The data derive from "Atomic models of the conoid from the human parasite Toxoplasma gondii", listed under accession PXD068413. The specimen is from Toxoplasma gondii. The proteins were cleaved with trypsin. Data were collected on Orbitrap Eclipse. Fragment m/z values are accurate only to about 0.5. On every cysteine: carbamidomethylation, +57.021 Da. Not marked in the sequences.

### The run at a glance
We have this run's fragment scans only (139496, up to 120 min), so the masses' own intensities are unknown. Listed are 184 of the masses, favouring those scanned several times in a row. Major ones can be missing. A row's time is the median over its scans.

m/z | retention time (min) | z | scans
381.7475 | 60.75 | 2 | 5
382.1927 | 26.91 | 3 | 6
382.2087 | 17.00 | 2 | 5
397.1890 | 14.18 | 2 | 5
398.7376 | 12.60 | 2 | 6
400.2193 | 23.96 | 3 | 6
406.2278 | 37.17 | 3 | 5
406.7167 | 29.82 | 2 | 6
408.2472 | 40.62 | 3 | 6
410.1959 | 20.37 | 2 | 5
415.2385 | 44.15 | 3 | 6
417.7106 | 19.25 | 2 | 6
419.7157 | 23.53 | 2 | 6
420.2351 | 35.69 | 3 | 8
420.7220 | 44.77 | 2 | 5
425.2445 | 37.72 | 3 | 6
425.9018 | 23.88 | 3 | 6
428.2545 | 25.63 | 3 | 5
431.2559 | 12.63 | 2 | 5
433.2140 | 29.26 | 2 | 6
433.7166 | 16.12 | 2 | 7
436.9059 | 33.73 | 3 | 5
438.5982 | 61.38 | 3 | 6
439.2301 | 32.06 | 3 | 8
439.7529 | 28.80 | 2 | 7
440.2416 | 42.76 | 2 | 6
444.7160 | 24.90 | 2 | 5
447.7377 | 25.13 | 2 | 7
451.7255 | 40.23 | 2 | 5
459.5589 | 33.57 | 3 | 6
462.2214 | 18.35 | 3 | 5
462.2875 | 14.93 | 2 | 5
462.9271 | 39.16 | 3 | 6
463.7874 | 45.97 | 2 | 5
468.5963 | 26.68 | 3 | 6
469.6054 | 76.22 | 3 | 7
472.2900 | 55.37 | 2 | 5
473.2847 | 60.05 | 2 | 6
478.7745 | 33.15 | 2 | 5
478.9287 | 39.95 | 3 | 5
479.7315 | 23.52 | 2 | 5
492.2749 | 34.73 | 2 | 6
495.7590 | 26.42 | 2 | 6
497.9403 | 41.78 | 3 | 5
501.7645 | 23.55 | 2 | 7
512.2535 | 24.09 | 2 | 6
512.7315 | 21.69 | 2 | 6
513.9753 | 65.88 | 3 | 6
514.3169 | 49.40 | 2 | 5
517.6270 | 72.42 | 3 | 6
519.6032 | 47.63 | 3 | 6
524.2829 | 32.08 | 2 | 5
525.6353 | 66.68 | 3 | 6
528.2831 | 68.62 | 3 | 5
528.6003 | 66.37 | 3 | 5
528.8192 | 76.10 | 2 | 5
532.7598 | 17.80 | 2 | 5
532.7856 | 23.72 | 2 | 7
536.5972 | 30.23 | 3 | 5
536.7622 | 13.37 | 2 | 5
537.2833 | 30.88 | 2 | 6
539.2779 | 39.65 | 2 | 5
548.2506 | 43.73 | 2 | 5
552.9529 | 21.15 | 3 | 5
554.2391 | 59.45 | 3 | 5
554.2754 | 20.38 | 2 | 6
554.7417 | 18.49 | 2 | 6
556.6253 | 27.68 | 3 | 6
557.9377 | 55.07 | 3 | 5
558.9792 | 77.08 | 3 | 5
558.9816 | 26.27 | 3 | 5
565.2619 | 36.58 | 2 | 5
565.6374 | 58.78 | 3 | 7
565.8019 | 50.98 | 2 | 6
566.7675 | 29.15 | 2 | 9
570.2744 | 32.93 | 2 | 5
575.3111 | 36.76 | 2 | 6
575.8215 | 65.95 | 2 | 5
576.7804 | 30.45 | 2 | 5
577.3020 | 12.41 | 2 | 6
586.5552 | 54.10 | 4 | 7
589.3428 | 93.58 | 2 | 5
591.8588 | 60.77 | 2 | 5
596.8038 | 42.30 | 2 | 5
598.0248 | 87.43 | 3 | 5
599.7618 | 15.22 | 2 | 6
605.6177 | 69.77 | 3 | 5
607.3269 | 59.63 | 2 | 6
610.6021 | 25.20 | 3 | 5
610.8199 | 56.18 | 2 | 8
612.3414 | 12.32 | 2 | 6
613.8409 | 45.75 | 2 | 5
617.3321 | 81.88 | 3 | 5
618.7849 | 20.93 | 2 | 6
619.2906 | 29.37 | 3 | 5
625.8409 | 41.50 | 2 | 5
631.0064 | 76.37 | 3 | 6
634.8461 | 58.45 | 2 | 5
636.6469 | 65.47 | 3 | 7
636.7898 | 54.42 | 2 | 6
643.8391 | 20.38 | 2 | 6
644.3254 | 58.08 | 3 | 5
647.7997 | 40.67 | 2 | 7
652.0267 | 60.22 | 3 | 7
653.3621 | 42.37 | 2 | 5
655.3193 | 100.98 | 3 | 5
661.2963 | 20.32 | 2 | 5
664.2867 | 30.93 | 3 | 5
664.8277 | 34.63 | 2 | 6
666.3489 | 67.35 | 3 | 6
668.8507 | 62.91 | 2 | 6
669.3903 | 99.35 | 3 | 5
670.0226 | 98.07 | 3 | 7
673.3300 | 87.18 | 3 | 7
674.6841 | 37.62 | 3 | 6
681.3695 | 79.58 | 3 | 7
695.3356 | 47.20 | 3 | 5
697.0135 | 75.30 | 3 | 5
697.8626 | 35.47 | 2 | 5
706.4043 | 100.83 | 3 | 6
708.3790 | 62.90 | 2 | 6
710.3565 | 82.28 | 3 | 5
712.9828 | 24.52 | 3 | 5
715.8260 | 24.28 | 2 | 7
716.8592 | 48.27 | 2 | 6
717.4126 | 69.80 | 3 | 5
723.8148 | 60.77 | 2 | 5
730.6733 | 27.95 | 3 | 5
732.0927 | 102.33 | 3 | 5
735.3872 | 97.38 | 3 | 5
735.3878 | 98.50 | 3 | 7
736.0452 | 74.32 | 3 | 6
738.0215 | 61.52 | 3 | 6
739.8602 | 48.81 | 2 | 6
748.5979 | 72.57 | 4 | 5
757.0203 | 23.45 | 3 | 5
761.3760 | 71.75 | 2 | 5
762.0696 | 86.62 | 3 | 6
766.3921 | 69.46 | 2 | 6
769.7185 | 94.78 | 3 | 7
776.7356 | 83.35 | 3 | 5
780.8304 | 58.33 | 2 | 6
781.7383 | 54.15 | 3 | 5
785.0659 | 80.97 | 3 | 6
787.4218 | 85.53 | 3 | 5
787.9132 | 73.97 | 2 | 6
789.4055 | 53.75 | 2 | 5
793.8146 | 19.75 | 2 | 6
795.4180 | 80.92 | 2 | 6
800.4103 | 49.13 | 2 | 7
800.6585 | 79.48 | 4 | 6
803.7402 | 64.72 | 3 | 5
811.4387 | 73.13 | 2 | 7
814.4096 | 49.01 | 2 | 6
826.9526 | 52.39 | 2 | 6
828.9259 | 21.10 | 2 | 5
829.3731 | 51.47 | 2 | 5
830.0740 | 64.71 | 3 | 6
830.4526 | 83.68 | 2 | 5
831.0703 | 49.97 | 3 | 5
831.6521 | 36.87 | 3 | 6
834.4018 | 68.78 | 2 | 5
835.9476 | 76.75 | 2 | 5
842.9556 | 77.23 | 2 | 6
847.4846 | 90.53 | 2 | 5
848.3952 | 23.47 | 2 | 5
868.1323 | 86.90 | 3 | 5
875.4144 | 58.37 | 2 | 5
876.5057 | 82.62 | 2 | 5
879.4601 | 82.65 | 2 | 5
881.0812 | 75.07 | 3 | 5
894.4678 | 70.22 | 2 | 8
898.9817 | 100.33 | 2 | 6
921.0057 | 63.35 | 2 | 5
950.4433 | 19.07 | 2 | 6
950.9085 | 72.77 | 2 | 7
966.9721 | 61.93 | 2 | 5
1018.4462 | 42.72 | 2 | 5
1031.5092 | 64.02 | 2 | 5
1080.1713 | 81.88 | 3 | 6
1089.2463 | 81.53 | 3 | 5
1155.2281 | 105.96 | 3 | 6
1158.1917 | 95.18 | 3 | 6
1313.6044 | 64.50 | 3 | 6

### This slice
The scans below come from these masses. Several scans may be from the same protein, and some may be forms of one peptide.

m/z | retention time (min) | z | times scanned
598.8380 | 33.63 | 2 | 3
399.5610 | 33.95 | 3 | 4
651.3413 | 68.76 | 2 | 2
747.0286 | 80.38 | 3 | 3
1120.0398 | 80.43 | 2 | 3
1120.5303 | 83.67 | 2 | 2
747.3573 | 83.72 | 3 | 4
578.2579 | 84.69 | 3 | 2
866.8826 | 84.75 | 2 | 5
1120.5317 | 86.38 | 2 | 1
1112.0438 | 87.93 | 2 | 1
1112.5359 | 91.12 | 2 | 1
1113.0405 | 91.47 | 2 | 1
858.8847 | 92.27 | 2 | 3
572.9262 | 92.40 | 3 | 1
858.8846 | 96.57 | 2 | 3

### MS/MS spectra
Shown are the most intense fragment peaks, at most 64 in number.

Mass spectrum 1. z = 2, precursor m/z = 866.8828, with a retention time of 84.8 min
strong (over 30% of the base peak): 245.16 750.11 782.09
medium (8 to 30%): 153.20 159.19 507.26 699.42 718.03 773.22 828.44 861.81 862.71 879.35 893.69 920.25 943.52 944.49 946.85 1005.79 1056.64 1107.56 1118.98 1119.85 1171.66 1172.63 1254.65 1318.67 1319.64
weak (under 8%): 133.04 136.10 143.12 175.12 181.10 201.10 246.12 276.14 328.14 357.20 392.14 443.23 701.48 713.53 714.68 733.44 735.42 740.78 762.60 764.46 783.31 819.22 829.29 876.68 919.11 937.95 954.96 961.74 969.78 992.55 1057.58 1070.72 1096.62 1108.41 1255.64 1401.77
Explained peaks:
- a2, 143.12
- b2-H2O, 153.20
- y1, 175.12
- y2, 276.14
- y5, 699.42
- y11++, 733.44
- y12++, 782.09
- y6, 828.44
- y6 13C, 829.29
- y7, 943.52
- y7 13C, 944.49
- y8, 1056.64
- y8 13C, 1057.58
- y9, 1171.66
- y9 13C, 1172.63
- y10, 1318.67
- y10 13C, 1319.64
Possible peptides:
- GLPM[Oxidation]FDLDEFM[Oxidation]ETR, probability 99%

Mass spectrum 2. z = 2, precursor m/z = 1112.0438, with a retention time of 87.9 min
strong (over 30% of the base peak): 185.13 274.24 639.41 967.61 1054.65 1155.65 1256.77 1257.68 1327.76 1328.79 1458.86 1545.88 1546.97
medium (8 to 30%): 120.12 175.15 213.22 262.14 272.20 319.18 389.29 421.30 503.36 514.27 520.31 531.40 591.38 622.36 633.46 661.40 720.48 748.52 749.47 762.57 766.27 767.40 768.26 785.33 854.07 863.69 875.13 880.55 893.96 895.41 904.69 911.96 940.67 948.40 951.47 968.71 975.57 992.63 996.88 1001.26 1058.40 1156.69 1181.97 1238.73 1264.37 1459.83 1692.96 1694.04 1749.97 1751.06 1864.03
Explained peaks:
- imm. F, 120.12
- y1, 175.15
- a2, 185.13
- b2, 213.22
- y2, 274.24
- y3, 389.29
- a5, 503.36
- b5-NH3, 514.27
- b5, 531.40
- y5-NH3, 622.36
- y5, 639.41
- b6-NH3, 661.40
- b7-NH3, 748.52
- y6, 767.40
- y6 13C, 768.26
- y7, 880.55
- y8 or b9, 967.61
- y9, 1054.65
- y10, 1155.65
- y10 13C, 1156.69
- b12-H2O or y11-H2O, 1238.73
- y11, 1256.77
- y11 13C, 1257.68
- y12, 1327.76
- y12 13C, 1328.79
- y13, 1458.86
- y13 13C, 1459.83
- y14, 1545.88
- y14 13C, 1546.97
- y15, 1692.96
- y15 13C, 1694.04
- y16, 1749.97
- y16 13C, 1751.06
- y17, 1864.03
Possible peptides:
- LVFNGFSMATTSSLQSYDVR, probability 99%

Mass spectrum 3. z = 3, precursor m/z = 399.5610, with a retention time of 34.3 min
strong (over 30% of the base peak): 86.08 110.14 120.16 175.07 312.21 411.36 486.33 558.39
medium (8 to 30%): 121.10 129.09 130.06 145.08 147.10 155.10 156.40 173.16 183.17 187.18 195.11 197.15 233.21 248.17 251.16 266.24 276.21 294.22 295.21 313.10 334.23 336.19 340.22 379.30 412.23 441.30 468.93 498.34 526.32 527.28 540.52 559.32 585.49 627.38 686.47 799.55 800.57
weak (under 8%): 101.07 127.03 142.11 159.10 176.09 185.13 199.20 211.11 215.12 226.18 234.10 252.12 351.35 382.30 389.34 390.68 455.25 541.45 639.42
Explained peaks:
- imm. L/I, 86.08
- imm. H, 110.14
- imm. F, 120.16
- y1, 175.07
- a2, 233.21
- y2-H2O, 294.22
- y2, 312.21
- y5++, 336.19
- y3, 411.36
- b4, 455.25
- y8++, 468.93
- b5, 526.32
- b5 13C, 527.28
- y4, 558.39
- y4 13C, 559.32
- b6, 639.42
- y7, 799.55
- y7 13C, 800.57
Possible peptides:
- FLHGAIFVHR, probability 99%

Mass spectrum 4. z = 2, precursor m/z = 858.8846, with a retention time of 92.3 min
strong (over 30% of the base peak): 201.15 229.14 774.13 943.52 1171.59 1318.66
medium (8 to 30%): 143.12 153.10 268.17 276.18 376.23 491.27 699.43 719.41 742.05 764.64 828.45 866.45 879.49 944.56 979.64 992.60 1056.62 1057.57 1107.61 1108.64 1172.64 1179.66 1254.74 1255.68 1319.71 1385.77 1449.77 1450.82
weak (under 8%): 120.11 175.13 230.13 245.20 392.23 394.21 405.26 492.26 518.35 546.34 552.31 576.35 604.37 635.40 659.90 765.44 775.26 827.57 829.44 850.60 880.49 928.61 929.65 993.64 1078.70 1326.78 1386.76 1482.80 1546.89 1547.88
Relative to scan 1, this peptide measures about 16.00 Da lighter. The peaks in common include scan 1's y1, y2, y5, y6, y7, y8, y9 and y10. Shifted by that mass, divided by the ion's charge: scan 1's y12++ to 774.13.
Explained peaks:
- imm. F, 120.11
- a2, 143.12
- b2-H2O, 153.10
- y1, 175.13
- b3, 268.17
- y2, 276.18
- y3, 405.26
- a5, 518.35
- b5, 546.34
- y4, 552.31
- y10++, 659.90
- y5, 699.43
- y12++, 774.13
- y6, 828.45
- y6 13C, 829.44
- y7, 943.52
- y7 13C, 944.56
- y8, 1056.62
- y8 13C, 1057.57
- y9, 1171.59
- y9 13C, 1172.64
- y10, 1318.66
- y10 13C, 1319.71
- y11, 1449.77
- y11 13C, 1450.82
- y12, 1546.89
- y12 13C, 1547.88
Possible peptides:
- GLPMFDLDEFM[Oxidation]ETR, probability 99%

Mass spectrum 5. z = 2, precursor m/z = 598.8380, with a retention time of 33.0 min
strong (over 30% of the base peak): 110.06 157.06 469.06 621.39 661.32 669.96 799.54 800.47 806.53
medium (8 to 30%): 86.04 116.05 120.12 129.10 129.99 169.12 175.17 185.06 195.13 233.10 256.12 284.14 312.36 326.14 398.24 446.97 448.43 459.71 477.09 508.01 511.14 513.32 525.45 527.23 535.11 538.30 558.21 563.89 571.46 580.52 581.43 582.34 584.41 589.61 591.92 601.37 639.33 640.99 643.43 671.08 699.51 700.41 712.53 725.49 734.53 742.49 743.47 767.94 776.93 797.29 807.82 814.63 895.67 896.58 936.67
The same neutral mass as scan 3, in a different charge state. Shared peaks include scan 3's b6, y1, y2, y4, y7 and y8++.
Explained peaks:
- imm. L/I, 86.04
- imm. H, 110.06
- y1-H2O, 157.06
- y1, 175.17
- a2, 233.10
- y2, 312.36
- b3, 398.24
- y8++, 469.06
- y9++, 525.45
- y4, 558.21
- b6-H2O, 621.39
- b6, 639.33
- y6, 742.49
- y7, 799.54
- y8, 936.67
Possible peptides:
- FLHGAIFVHR, probability 99%

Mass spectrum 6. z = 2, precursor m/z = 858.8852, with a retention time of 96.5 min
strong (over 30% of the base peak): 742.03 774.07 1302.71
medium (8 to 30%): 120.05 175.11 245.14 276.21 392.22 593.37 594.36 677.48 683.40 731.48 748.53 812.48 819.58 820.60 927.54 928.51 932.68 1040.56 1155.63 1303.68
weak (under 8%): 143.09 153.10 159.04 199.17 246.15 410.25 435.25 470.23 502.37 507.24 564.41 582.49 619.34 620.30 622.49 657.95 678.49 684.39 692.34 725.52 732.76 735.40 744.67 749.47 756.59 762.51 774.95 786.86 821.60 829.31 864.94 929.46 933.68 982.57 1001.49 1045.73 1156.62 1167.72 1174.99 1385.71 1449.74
Same precursor as scan 4, but 4 min later. A modification may sit on another residue here, which would move the fragments between the two sites. Shared peaks include that scan's y1, y2, y11 and y12++.
Explained peaks:
- imm. F, 120.05
- b2-H2O, 153.10
- y1, 175.11
- y2, 276.21
- b6, 677.48
- y5, 683.40
- y5 13C, 684.39
- y11++, 725.52
- a7, 762.51
- y12++, 774.07
- y6, 812.48
- y7, 927.54
- y8, 1040.56
- y9, 1155.63
- y9 13C, 1156.62
- y10, 1302.71
- y10 13C, 1303.68
- y11, 1449.74
Possible peptides:
- GLPM[Oxidation]FDLDEFMETR, probability 99%

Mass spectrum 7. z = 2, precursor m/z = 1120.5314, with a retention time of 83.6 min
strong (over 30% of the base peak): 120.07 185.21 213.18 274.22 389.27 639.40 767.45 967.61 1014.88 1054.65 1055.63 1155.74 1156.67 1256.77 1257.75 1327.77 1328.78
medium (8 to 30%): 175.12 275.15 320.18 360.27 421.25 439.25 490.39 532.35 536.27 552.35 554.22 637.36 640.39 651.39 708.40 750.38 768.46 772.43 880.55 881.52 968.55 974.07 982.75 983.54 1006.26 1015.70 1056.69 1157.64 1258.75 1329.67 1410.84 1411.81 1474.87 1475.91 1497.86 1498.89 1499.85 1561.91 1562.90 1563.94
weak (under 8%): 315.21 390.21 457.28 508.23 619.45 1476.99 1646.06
Compared with scan 2, this peptide measures about 16.98 Da heavier. Shared peaks include that scan's y3, y5, y6, y7, y9, y10, y11 and y12.
Explained peaks:
- imm. F, 120.07
- y1, 175.12
- a2, 185.21
- b2, 213.18
- y2, 274.22
- b3, 360.27
- y3, 389.27
- y3 13C, 390.21
- b4-H2O, 457.28
- b5, 532.35
- y4, 552.35
- y5, 639.40
- y5 13C, 640.39
- a6, 651.39
- y6-NH3, 750.38
- y6, 767.45
- y6 13C, 768.46
- y14-H2O++, 772.43
- y7, 880.55
- y7 13C, 881.52
- y8, 967.61
- y8 13C, 968.55
- y18++, 1014.88
- y9, 1054.65
- y9 13C, 1055.63
- y10, 1155.74
- y10 13C, 1156.67
- y11, 1256.77
- y11 13C, 1257.75
- y12, 1327.77
- y12 13C, 1328.78
- y13, 1474.87
- y13 13C, 1475.91
- y14, 1561.91
- y14 13C, 1562.90
Possible peptides:
- LVFN[Deamidated]GFSM[Oxidation]ATTSSLQSYDVR, probability 99%

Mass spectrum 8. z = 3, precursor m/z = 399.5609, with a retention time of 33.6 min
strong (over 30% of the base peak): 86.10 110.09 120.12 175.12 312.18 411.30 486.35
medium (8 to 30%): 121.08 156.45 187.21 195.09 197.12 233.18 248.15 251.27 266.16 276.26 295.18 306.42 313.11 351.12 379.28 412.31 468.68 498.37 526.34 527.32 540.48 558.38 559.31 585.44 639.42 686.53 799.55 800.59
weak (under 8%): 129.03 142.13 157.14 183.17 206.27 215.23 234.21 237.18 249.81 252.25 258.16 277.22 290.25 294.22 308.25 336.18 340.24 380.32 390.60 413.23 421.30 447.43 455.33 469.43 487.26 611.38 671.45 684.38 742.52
The same precursor as scan 3. The peaks in common include that scan's b6, y1, y2, y3, y4, y5++, y7 and y8++.
Explained peaks:
- imm. L/I, 86.10
- imm. H, 110.09
- imm. F, 120.12
- y1, 175.12
- y3++, 206.27
- a2, 233.18
- y2-H2O, 294.22
- y2-NH3, 295.18
- y2, 312.18
- y5++, 336.18
- y3, 411.30
- y3 13C, 412.31
- b4, 455.33
- y8++, 468.68
- b5, 526.34
- b5 13C, 527.32
- y4, 558.38
- y4 13C, 559.31
- b6, 639.42
- y5, 671.45
- y6, 742.52
- y7, 799.55
- y7 13C, 800.59
Possible peptides:
- FLHGAIFVHR, probability 99%

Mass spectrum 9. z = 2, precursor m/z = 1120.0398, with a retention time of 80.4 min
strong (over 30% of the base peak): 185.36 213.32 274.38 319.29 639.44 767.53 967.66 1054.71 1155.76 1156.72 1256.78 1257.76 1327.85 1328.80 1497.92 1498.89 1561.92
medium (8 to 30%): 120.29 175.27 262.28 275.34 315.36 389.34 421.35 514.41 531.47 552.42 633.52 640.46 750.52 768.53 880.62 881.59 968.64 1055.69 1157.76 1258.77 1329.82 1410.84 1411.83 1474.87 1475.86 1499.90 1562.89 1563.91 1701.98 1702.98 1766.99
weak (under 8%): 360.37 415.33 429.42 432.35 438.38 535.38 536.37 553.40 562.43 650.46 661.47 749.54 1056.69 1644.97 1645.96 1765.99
Relative to scan 7, the neutral mass is about 0.98 Da lighter. The peaks in common include scan 7's y7, y8, y9, y10, y11, y12, y13 and y14.
Explained peaks:
- imm. F, 120.29
- y1, 175.27
- a2, 185.36
- b2, 213.32
- y2, 274.38
- b3, 360.37
- y3, 389.34
- b5-NH3, 514.41
- b5, 531.47
- y4-NH3, 535.38
- y4, 552.42
- y5, 639.44
- y5 13C, 640.46
- a6, 650.46
- b6-NH3, 661.47
- y6-H2O, 749.54
- y6-NH3, 750.52
- y6, 767.53
- y6 13C, 768.53
- y7, 880.62
- y7 13C, 881.59
- y8, 967.66
- y8 13C, 968.64
- y9, 1054.71
- y9 13C, 1055.69
- y10, 1155.76
- y10 13C, 1156.72
- y11, 1256.78
- y11 13C, 1257.76
- y12, 1327.85
- y12 13C, 1328.80
- y13, 1474.87
- y13 13C, 1475.86
- y14, 1561.92
- y14 13C, 1562.89
- y16, 1765.99
- y16 13C, 1766.99
Possible peptides:
- LVFNGFSM[Oxidation]ATTSSLQSYDVR, probability 99%

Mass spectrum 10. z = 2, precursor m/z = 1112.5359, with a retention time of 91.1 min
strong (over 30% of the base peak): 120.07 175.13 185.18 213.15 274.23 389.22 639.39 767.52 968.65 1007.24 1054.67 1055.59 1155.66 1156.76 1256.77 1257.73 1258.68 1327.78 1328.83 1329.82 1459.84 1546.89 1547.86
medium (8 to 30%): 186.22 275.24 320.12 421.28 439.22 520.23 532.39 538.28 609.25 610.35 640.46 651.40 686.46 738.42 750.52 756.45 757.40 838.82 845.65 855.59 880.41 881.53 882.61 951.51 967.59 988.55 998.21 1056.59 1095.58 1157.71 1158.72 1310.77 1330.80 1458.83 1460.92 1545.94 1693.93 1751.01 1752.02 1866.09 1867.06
Against scan 2, this peptide measures about 0.98 Da heavier. Recurring here: that scan's y5, y6, y9, y10, y11, y12, y13 and y14.
Explained peaks:
- imm. F, 120.07
- y1, 175.13
- a2, 185.18
- b2, 213.15
- y2, 274.23
- y3, 389.22
- b5, 532.39
- y5, 639.39
- a6, 651.40
- a7, 738.42
- y6-NH3, 750.52
- y6, 767.52
- y7 or b8-NH3, 880.41
- b9-NH3, 951.51
- y8, 967.59
- b9, 968.65
- y9, 1054.67
- y10, 1155.66
- y11, 1256.77
- b12, 1257.73
- b12 13C, 1258.68
- y12-NH3, 1310.77
- y12, 1327.78
- y13, 1458.83
- y14, 1545.94
Possible peptides:
- LVFN[Deamidated]GFSMATTSSLQSYDVR, probability 98%

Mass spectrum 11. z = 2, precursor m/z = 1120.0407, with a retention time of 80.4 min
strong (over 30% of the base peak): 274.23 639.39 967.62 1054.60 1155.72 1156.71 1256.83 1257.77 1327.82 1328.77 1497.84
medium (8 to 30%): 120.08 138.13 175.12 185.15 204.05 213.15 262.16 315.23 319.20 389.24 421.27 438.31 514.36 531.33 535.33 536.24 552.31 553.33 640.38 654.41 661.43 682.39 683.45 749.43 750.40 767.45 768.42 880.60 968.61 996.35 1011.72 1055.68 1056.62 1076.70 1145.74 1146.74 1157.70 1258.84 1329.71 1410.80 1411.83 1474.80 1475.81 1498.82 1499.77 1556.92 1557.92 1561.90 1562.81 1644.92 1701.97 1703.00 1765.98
The same precursor as scan 9 and at about the same time. Shared peaks include scan 9's y8, y9, y10, y11, y12, y13, y14 and y16.
Explained peaks:
- imm. F, 120.08
- y1, 175.12
- a2, 185.15
- b2, 213.15
- y2, 274.23
- y3, 389.24
- b5-NH3, 514.36
- b5, 531.33
- y4-NH3, 535.33
- y4, 552.31
- y5, 639.39
- y5 13C, 640.38
- b6-NH3, 661.43
- y6-H2O, 749.43
- y6-NH3, 750.40
- y6, 767.45
- y6 13C, 768.42
- y7, 880.60
- y8, 967.62
- y8 13C, 968.61
- y9, 1054.60
- y9 13C, 1055.68
- y10, 1155.72
- y10 13C, 1156.71
- y11, 1256.83
- y11 13C, 1257.77
- y12, 1327.82
- y12 13C, 1328.77
- y13, 1474.80
- y13 13C, 1475.81
- y14, 1561.90
- y14 13C, 1562.81
- y16, 1765.98
Possible peptides:
- LVFNGFSM[Oxidation]ATTSSLQSYDVR, probability 99%

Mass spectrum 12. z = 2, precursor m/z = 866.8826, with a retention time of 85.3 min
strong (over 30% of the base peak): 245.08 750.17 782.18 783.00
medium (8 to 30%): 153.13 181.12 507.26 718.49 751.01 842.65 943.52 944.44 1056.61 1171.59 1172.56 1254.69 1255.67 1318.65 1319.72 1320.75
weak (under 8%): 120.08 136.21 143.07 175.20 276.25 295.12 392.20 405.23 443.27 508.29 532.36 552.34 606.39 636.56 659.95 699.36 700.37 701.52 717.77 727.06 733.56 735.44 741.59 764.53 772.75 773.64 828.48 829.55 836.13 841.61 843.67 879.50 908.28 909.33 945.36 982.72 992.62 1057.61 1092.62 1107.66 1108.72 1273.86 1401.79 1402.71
Same precursor as scan 1. The peaks in common include scan 1's y5, y6, y7, y8, y9, y10, y11++ and y12++.
Explained peaks:
- imm. F, 120.08
- b2-H2O, 153.13
- y1, 175.20
- y2, 276.25
- y3, 405.23
- y4, 552.34
- y10++, 659.95
- y5, 699.36
- y5 13C, 700.37
- y11++, 733.56
- y12++, 782.18
- y6, 828.48
- y7, 943.52
- y7 13C, 944.44
- y8, 1056.61
- y8 13C, 1057.61
- y9, 1171.59
- y9 13C, 1172.56
- y10, 1318.65
Possible peptides:
- GLPM[Oxidation]FDLDEFM[Oxidation]ETR, probability 99%

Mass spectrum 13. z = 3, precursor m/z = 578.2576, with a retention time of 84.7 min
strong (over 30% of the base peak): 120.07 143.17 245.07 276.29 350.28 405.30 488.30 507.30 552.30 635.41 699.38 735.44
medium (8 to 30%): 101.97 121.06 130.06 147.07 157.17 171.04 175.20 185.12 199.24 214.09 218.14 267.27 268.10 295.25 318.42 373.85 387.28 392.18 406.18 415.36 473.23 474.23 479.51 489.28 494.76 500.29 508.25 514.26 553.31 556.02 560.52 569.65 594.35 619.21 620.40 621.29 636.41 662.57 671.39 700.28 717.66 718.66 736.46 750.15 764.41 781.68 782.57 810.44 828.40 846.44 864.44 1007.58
Same neutral mass as scan 1, at another charge and at about the same time. The peaks in common include that scan's y1, y2, y5 and y6.
Explained peaks:
- imm. F, 120.07
- a2, 143.17
- y1-H2O, 157.17
- y1, 175.20
- y2, 276.29
- y5++, 350.28
- y3, 405.30
- y3 13C, 406.18
- b4, 415.36
- y4, 552.30
- y4 13C, 553.31
- y5, 699.38
- y5 13C, 700.28
- y6-H2O, 810.44
- y6, 828.40
Possible peptides:
- GLPM[Oxidation]FDLDEFM[Oxidation]ETR, probability 99%

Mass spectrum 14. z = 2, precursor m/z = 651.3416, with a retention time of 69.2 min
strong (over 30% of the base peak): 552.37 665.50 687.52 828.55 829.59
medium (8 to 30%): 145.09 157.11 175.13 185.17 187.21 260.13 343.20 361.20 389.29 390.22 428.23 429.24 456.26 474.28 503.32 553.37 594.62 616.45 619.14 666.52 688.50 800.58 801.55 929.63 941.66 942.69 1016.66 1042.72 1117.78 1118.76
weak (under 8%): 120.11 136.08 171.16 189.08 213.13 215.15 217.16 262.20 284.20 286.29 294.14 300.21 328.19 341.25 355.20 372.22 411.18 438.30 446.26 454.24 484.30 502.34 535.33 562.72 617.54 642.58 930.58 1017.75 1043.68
Explained peaks:
- imm. Y, 136.08
- b2, 145.09
- y1-H2O, 157.11
- y1, 175.13
- b3, 260.13
- b4-H2O, 343.20
- b4, 361.20
- y3-NH3, 372.22
- y3, 389.29
- a5, 446.26
- b5-H2O, 456.26
- b5, 474.28
- y4-NH3, 535.33
- y4, 552.37
- y4 13C, 553.37
- precursor-H2O++, 642.58
- y5, 665.50
- y5 13C, 666.52
- y6, 828.55
- y6 13C, 829.59
- y7, 941.66
- y7 13C, 942.69
- y8, 1042.72
- y8 13C, 1043.68
Possible peptides:
- SGDTLYLYTLR, probability 99%

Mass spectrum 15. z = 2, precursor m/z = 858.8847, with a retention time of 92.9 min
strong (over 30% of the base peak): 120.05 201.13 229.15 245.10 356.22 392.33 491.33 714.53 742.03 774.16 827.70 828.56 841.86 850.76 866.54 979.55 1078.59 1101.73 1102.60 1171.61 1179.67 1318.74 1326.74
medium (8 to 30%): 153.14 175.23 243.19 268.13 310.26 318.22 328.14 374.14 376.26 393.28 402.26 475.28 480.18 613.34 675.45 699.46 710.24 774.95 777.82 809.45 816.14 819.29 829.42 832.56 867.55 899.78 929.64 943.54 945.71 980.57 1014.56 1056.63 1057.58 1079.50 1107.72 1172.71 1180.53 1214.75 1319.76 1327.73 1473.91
The same precursor as scan 4. Recurring here: scan 4's b3, y1, y5, y7, y8, y9, y10 and y12++.
Explained peaks:
- imm. F, 120.05
- b2-H2O, 153.14
- y1, 175.23
- b3, 268.13
- y5, 699.46
- y12++, 774.16
- y7, 943.54
- y8, 1056.63
- y9, 1171.61
- y9 13C, 1172.71
- y10, 1318.74
- y10 13C, 1319.76
Possible peptides:
- GLPMFDLDEFM[Oxidation]ETR, probability 90%

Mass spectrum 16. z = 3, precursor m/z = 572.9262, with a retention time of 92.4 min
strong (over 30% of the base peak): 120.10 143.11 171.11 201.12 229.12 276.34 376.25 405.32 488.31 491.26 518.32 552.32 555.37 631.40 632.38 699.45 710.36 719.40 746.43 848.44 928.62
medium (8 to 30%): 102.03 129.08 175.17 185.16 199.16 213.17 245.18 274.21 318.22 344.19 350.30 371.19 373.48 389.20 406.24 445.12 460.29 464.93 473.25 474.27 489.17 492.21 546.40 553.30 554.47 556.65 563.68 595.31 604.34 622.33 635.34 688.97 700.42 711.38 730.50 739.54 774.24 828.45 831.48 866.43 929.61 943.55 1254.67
Same neutral mass as scan 6, in a different charge state, but 4 min earlier. A modification may sit on another residue here, which would move the fragments between the two sites. The peaks in common include scan 6's y1, y2 and y12++.
Explained peaks:
- imm. F, 120.10
- a2, 143.11
- b2, 171.11
- y1, 175.17
- y2, 276.34
- y5++, 350.30
- y3, 405.32
- y3 13C, 406.24
- b5, 546.40
- y4, 552.32
- y4 13C, 553.30
- y5, 699.45
- y5 13C, 700.42
- y12++, 774.24
- y6, 828.45
- y7, 943.55
Possible peptides:
- GLPMFDLDEFM[Oxidation]ETR, probability 99%

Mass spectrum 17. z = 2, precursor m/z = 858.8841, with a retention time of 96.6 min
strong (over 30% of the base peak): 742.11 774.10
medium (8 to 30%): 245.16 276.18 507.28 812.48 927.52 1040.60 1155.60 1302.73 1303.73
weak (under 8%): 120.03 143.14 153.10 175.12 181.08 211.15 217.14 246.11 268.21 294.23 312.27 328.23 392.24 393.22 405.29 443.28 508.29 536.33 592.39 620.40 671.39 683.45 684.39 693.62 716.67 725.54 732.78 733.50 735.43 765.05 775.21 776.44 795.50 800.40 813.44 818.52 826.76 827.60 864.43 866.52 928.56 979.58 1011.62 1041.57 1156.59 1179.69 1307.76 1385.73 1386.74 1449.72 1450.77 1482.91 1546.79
Same precursor as scan 4, but 4 min later. A modification may sit on another residue here, which would move the fragments between the two sites. The peaks in common include that scan's y1, y2, y3, y11 and y12++.
Explained peaks:
- a2, 143.14
- b2-H2O, 153.10
- y1, 175.12
- y2, 276.18
- y3, 405.29
- y4, 536.33
- y5, 683.45
- y5 13C, 684.39
- y11++, 725.54
- y12-H2O++, 765.05
- y12++, 774.10
- y6, 812.48
- y6 13C, 813.44
- y7, 927.52
- y7 13C, 928.56
- y8, 1040.60
- y8 13C, 1041.57
- y9, 1155.60
- y9 13C, 1156.59
- y10, 1302.73
- y10 13C, 1303.73
- y11, 1449.72
- y11 13C, 1450.77
Possible peptides:
- GLPM[Oxidation]FDLDEFMETR, probability 99%

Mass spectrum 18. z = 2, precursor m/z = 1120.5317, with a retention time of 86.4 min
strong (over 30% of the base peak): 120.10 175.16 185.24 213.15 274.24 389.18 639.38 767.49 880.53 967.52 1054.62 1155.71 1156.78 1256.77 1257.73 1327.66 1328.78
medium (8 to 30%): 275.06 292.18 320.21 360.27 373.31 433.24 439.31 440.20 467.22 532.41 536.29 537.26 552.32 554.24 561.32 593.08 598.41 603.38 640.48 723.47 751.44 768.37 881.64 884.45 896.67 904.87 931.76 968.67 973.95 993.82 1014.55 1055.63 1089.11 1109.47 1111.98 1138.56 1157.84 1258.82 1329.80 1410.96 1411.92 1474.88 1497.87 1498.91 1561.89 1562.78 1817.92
Same precursor as scan 7, but 3 min later. Recurring here: that scan's y8, y9, y10, y11, y12, y13, y14 and y18++.
Explained peaks:
- imm. F, 120.10
- y1, 175.16
- a2, 185.24
- b2, 213.15
- y2, 274.24
- b3, 360.27
- y3, 389.18
- b5, 532.41
- y4, 552.32
- y5, 639.38
- y5 13C, 640.48
- y6, 767.49
- y6 13C, 768.37
- y7, 880.53
- y7 13C, 881.64
- y8, 967.52
- y8 13C, 968.67
- y18++, 1014.55
- y9, 1054.62
- y9 13C, 1055.63
- y10-NH3, 1138.56
- y10, 1155.71
- y10 13C, 1156.78
- y11, 1256.77
- y11 13C, 1257.73
- y12, 1327.66
- y12 13C, 1328.78
- y13, 1474.88
- y14, 1561.89
- y14 13C, 1562.78
Possible peptides:
- LVFN[Deamidated]GFSM[Oxidation]ATTSSLQSYDVR, probability 90%

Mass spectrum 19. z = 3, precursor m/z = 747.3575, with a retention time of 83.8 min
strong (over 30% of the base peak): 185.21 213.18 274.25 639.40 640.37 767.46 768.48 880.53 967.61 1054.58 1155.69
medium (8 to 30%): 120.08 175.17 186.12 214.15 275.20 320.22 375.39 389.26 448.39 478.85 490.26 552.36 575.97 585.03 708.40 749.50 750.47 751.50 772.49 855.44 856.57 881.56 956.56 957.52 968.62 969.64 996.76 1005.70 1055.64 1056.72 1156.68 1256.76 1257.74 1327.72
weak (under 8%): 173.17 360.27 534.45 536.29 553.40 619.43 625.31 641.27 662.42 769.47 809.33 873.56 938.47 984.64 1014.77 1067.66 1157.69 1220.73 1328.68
Same neutral mass as scan 18, at another charge, but 3 min earlier. The peaks in common include scan 18's y6, y7, y8, y9, y10, y11, y12 and y18++.
Explained peaks:
- imm. F, 120.08
- y1, 175.17
- a2, 185.21
- b2, 213.18
- y2, 274.25
- y5++, 320.22
- b3, 360.27
- y3, 389.26
- y4, 552.36
- y4 13C, 553.40
- b11-H2O++, 585.03
- y5, 639.40
- y5 13C, 640.37
- b6-NH3, 662.42
- b7-NH3 or y6-H2O, 749.50
- y6-NH3, 750.47
- y6-NH3 13C, 751.50
- y6, 767.46
- y6 13C, 768.48
- y14-H2O++, 772.49
- y7, 880.53
- y7 13C, 881.56
- a9, 956.56
- y8, 967.61
- y8 13C, 968.62
- b9, 984.64
- y18-H2O++, 1005.70
- y18++, 1014.77
- y9, 1054.58
- y9 13C, 1055.64
- b10-H2O, 1067.66
- y10, 1155.69
- y10 13C, 1156.68
- y11, 1256.76
- y11 13C, 1257.74
- y12, 1327.72
- y12 13C, 1328.68
Possible peptides:
- LVFN[Deamidated]GFSM[Oxidation]ATTSSLQSYDVR, probability 85%

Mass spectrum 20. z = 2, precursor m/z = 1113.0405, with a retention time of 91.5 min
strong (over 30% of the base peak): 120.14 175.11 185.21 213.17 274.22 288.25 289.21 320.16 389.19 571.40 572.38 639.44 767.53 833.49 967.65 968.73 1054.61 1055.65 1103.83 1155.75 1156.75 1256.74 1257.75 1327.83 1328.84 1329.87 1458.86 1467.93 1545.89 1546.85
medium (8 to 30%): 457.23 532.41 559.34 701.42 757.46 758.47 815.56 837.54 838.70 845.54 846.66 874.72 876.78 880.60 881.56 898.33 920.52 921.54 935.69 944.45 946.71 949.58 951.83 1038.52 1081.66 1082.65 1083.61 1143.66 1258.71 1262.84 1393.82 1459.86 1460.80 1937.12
Explained peaks:
- imm. F, 120.14
- y1, 175.11
- a2, 185.21
- b2, 213.17
- y2, 274.22
- y3, 389.19
- b5, 532.41
- y5, 639.44
- y6, 767.53
- y7, 880.60
- y8-H2O, 949.58
- y8, 967.65
- y8 13C, 968.73
- y9, 1054.61
- y9 13C, 1055.65
- precursor-H2O++, 1103.83
- y10, 1155.75
- y11, 1256.74
- y12, 1327.83
- y12 13C, 1328.84
- y13, 1458.86
- y13 13C, 1459.86
- y14, 1545.89
- y14 13C, 1546.85
Possible peptides:
- LVFN[Deamidated]GFSMATTSSLQSYDVR via the M+1 peak, probability 75%
- LVFNGFSMATTSSLQSYDVR via the M+2 peak, probability 15%

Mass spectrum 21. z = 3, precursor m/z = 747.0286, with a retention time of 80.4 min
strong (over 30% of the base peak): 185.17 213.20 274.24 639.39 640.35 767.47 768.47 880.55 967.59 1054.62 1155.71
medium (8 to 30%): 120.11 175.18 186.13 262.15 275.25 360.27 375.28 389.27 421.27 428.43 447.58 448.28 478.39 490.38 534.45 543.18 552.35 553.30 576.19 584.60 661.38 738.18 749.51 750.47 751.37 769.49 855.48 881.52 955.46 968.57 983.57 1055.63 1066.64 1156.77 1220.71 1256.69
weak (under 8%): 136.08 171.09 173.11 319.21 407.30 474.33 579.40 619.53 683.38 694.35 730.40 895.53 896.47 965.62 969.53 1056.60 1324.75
Same neutral mass as scan 9, at another charge and at about the same time. The peaks in common include scan 9's y4, y5, y6, y7, y8, y9, y10 and y11.
Explained peaks:
- imm. F, 120.11
- imm. Y, 136.08
- y1, 175.18
- a2, 185.17
- b2, 213.20
- y2, 274.24
- b3, 360.27
- y3, 389.27
- b4, 474.33
- b10++, 543.18
- y4, 552.35
- b11-H2O++, 584.60
- y5, 639.39
- y5 13C, 640.35
- b6-NH3, 661.38
- y13++, 738.18
- y6-H2O, 749.51
- y6-NH3, 750.47
- y6-NH3 13C, 751.37
- y6, 767.47
- y6 13C, 768.47
- y7, 880.55
- y7 13C, 881.52
- b8-NH3, 895.53
- b9-H2O, 965.62
- y8, 967.59
- y8 13C, 968.57
- b9, 983.57
- y9, 1054.62
- y9 13C, 1055.63
- y10, 1155.71
- y10 13C, 1156.77
- y11, 1256.69
Possible peptides:
- LVFNGFSM[Oxidation]ATTSSLQSYDVR, probability 99%

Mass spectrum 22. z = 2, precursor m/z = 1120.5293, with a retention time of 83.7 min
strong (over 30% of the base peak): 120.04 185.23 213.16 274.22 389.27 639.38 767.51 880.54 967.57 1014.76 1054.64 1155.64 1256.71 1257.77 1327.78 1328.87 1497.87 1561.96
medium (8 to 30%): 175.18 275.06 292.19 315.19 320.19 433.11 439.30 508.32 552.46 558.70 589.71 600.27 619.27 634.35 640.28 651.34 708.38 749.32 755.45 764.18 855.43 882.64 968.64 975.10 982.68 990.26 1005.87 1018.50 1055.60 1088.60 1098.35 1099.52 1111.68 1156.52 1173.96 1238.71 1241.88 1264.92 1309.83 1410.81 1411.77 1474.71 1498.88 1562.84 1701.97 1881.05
The same precursor as scan 7 and at about the same time. The peaks in common include scan 7's y8, y9, y10, y11, y12, y13, y14 and y18++.
Explained peaks:
- imm. F, 120.04
- y1, 175.18
- a2, 185.23
- b2, 213.16
- y2, 274.22
- y3, 389.27
- y4, 552.46
- y5, 639.38
- y5 13C, 640.28
- a6, 651.34
- b7-NH3 or y6-H2O, 749.32
- y6, 767.51
- y7, 880.54
- y8, 967.57
- y8 13C, 968.64
- y18++, 1014.76
- y9, 1054.64
- y9 13C, 1055.60
- precursor-H2O++, 1111.68
- y10, 1155.64
- y10 13C, 1156.52
- y11-H2O, 1238.71
- y11, 1256.71
- y11 13C, 1257.77
- y12, 1327.78
- y12 13C, 1328.87
- y13, 1474.71
- y14, 1561.96
- y14 13C, 1562.84
- y17, 1881.05
Possible peptides:
- LVFN[Deamidated]GFSM[Oxidation]ATTSSLQSYDVR, probability 99%

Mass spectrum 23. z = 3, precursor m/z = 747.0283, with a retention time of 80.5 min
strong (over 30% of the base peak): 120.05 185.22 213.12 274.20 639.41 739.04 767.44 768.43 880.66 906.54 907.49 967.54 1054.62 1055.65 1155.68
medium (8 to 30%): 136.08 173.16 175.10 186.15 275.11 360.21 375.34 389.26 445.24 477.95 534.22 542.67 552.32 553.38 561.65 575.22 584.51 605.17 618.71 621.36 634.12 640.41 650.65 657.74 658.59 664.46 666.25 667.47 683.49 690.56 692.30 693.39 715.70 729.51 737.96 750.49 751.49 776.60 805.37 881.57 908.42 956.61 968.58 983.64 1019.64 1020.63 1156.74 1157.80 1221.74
Same precursor as scan 21 and at about the same time. Recurring here: scan 21's y4, y5, y6, y7, y8, y9, y10 and y13++.
Explained peaks:
- imm. F, 120.05
- imm. Y, 136.08
- y1, 175.10
- a2, 185.22
- b2, 213.12
- y2, 274.20
- b3, 360.21
- y3, 389.26
- b10++, 542.67
- y4, 552.32
- b11-H2O++, 584.51
- y5-H2O, 621.36
- y5, 639.41
- y5 13C, 640.41
- y12++, 664.46
- y13++, 737.96
- y6, 767.44
- y6 13C, 768.43
- y7, 880.66
- y7 13C, 881.57
- y8, 967.54
- y8 13C, 968.58
- b18++ or b9, 983.64
- y9, 1054.62
- y9 13C, 1055.65
- y10, 1155.68
- y10 13C, 1156.74
Possible peptides:
- LVFNGFSM[Oxidation]ATTSSLQSYDVR, probability 99%

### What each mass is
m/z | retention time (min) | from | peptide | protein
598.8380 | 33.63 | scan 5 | FLHGAIFVHR | Ubiquitin-like domain-containing protein (S8ESJ2)
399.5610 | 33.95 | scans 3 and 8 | FLHGAIFVHR | Ubiquitin-like domain-containing protein (S8ESJ2)
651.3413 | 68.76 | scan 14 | SGDTLYLYTLR | Ubiquitin-like domain-containing protein (S8ESJ2)
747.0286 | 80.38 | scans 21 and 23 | LVFNGFSM[Oxidation]ATTSSLQSYDVR | Ubiquitin-like domain-containing protein (S8ESJ2)
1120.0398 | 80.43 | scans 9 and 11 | LVFNGFSM[Oxidation]ATTSSLQSYDVR | Ubiquitin-like domain-containing protein (S8ESJ2)
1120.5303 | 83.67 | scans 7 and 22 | LVFN[Deamidated]GFSM[Oxidation]ATTSSLQSYDVR | Ubiquitin-like domain-containing protein (S8ESJ2)
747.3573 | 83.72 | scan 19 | LVFN[Deamidated]GFSM[Oxidation]ATTSSLQSYDVR | Ubiquitin-like domain-containing protein (S8ESJ2)
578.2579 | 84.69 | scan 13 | GLPM[Oxidation]FDLDEFM[Oxidation]ETR | Ubiquitin-like domain-containing protein (S8ESJ2)
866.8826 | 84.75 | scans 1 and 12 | GLPM[Oxidation]FDLDEFM[Oxidation]ETR | Ubiquitin-like domain-containing protein (S8ESJ2)
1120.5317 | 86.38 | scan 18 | LVFN[Deamidated]GFSM[Oxidation]ATTSSLQSYDVR | Ubiquitin-like domain-containing protein (S8ESJ2)
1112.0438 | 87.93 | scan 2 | LVFNGFSMATTSSLQSYDVR | Ubiquitin-like domain-containing protein (S8ESJ2)
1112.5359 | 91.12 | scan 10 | LVFN[Deamidated]GFSMATTSSLQSYDVR | Ubiquitin-like domain-containing protein (S8ESJ2)
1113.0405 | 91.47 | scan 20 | LVFN[Deamidated]GFSMATTSSLQSYDVR via the M+1 peak (uncertain) | Ubiquitin-like domain-containing protein (S8ESJ2)
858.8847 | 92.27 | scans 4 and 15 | GLPMFDLDEFM[Oxidation]ETR | Ubiquitin-like domain-containing protein (S8ESJ2)
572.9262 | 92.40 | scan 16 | GLPMFDLDEFM[Oxidation]ETR | Ubiquitin-like domain-containing protein (S8ESJ2)
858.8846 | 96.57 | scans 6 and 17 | GLPM[Oxidation]FDLDEFMETR | Ubiquitin-like domain-containing protein (S8ESJ2)

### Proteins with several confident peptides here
- Scans 1, 2, 3, 4, 5, 6, 7, 8, 9, 10, 11, 12, 13, 14, 15, 16, 17, 18, 19, 20, 21, 22 and 23: 4 peptides of Ubiquitin-like domain-containing protein (TGME49_278780, S8ESJ2). These scans cover residues 118-131, 140-149 and 197-227 of its 433 residues.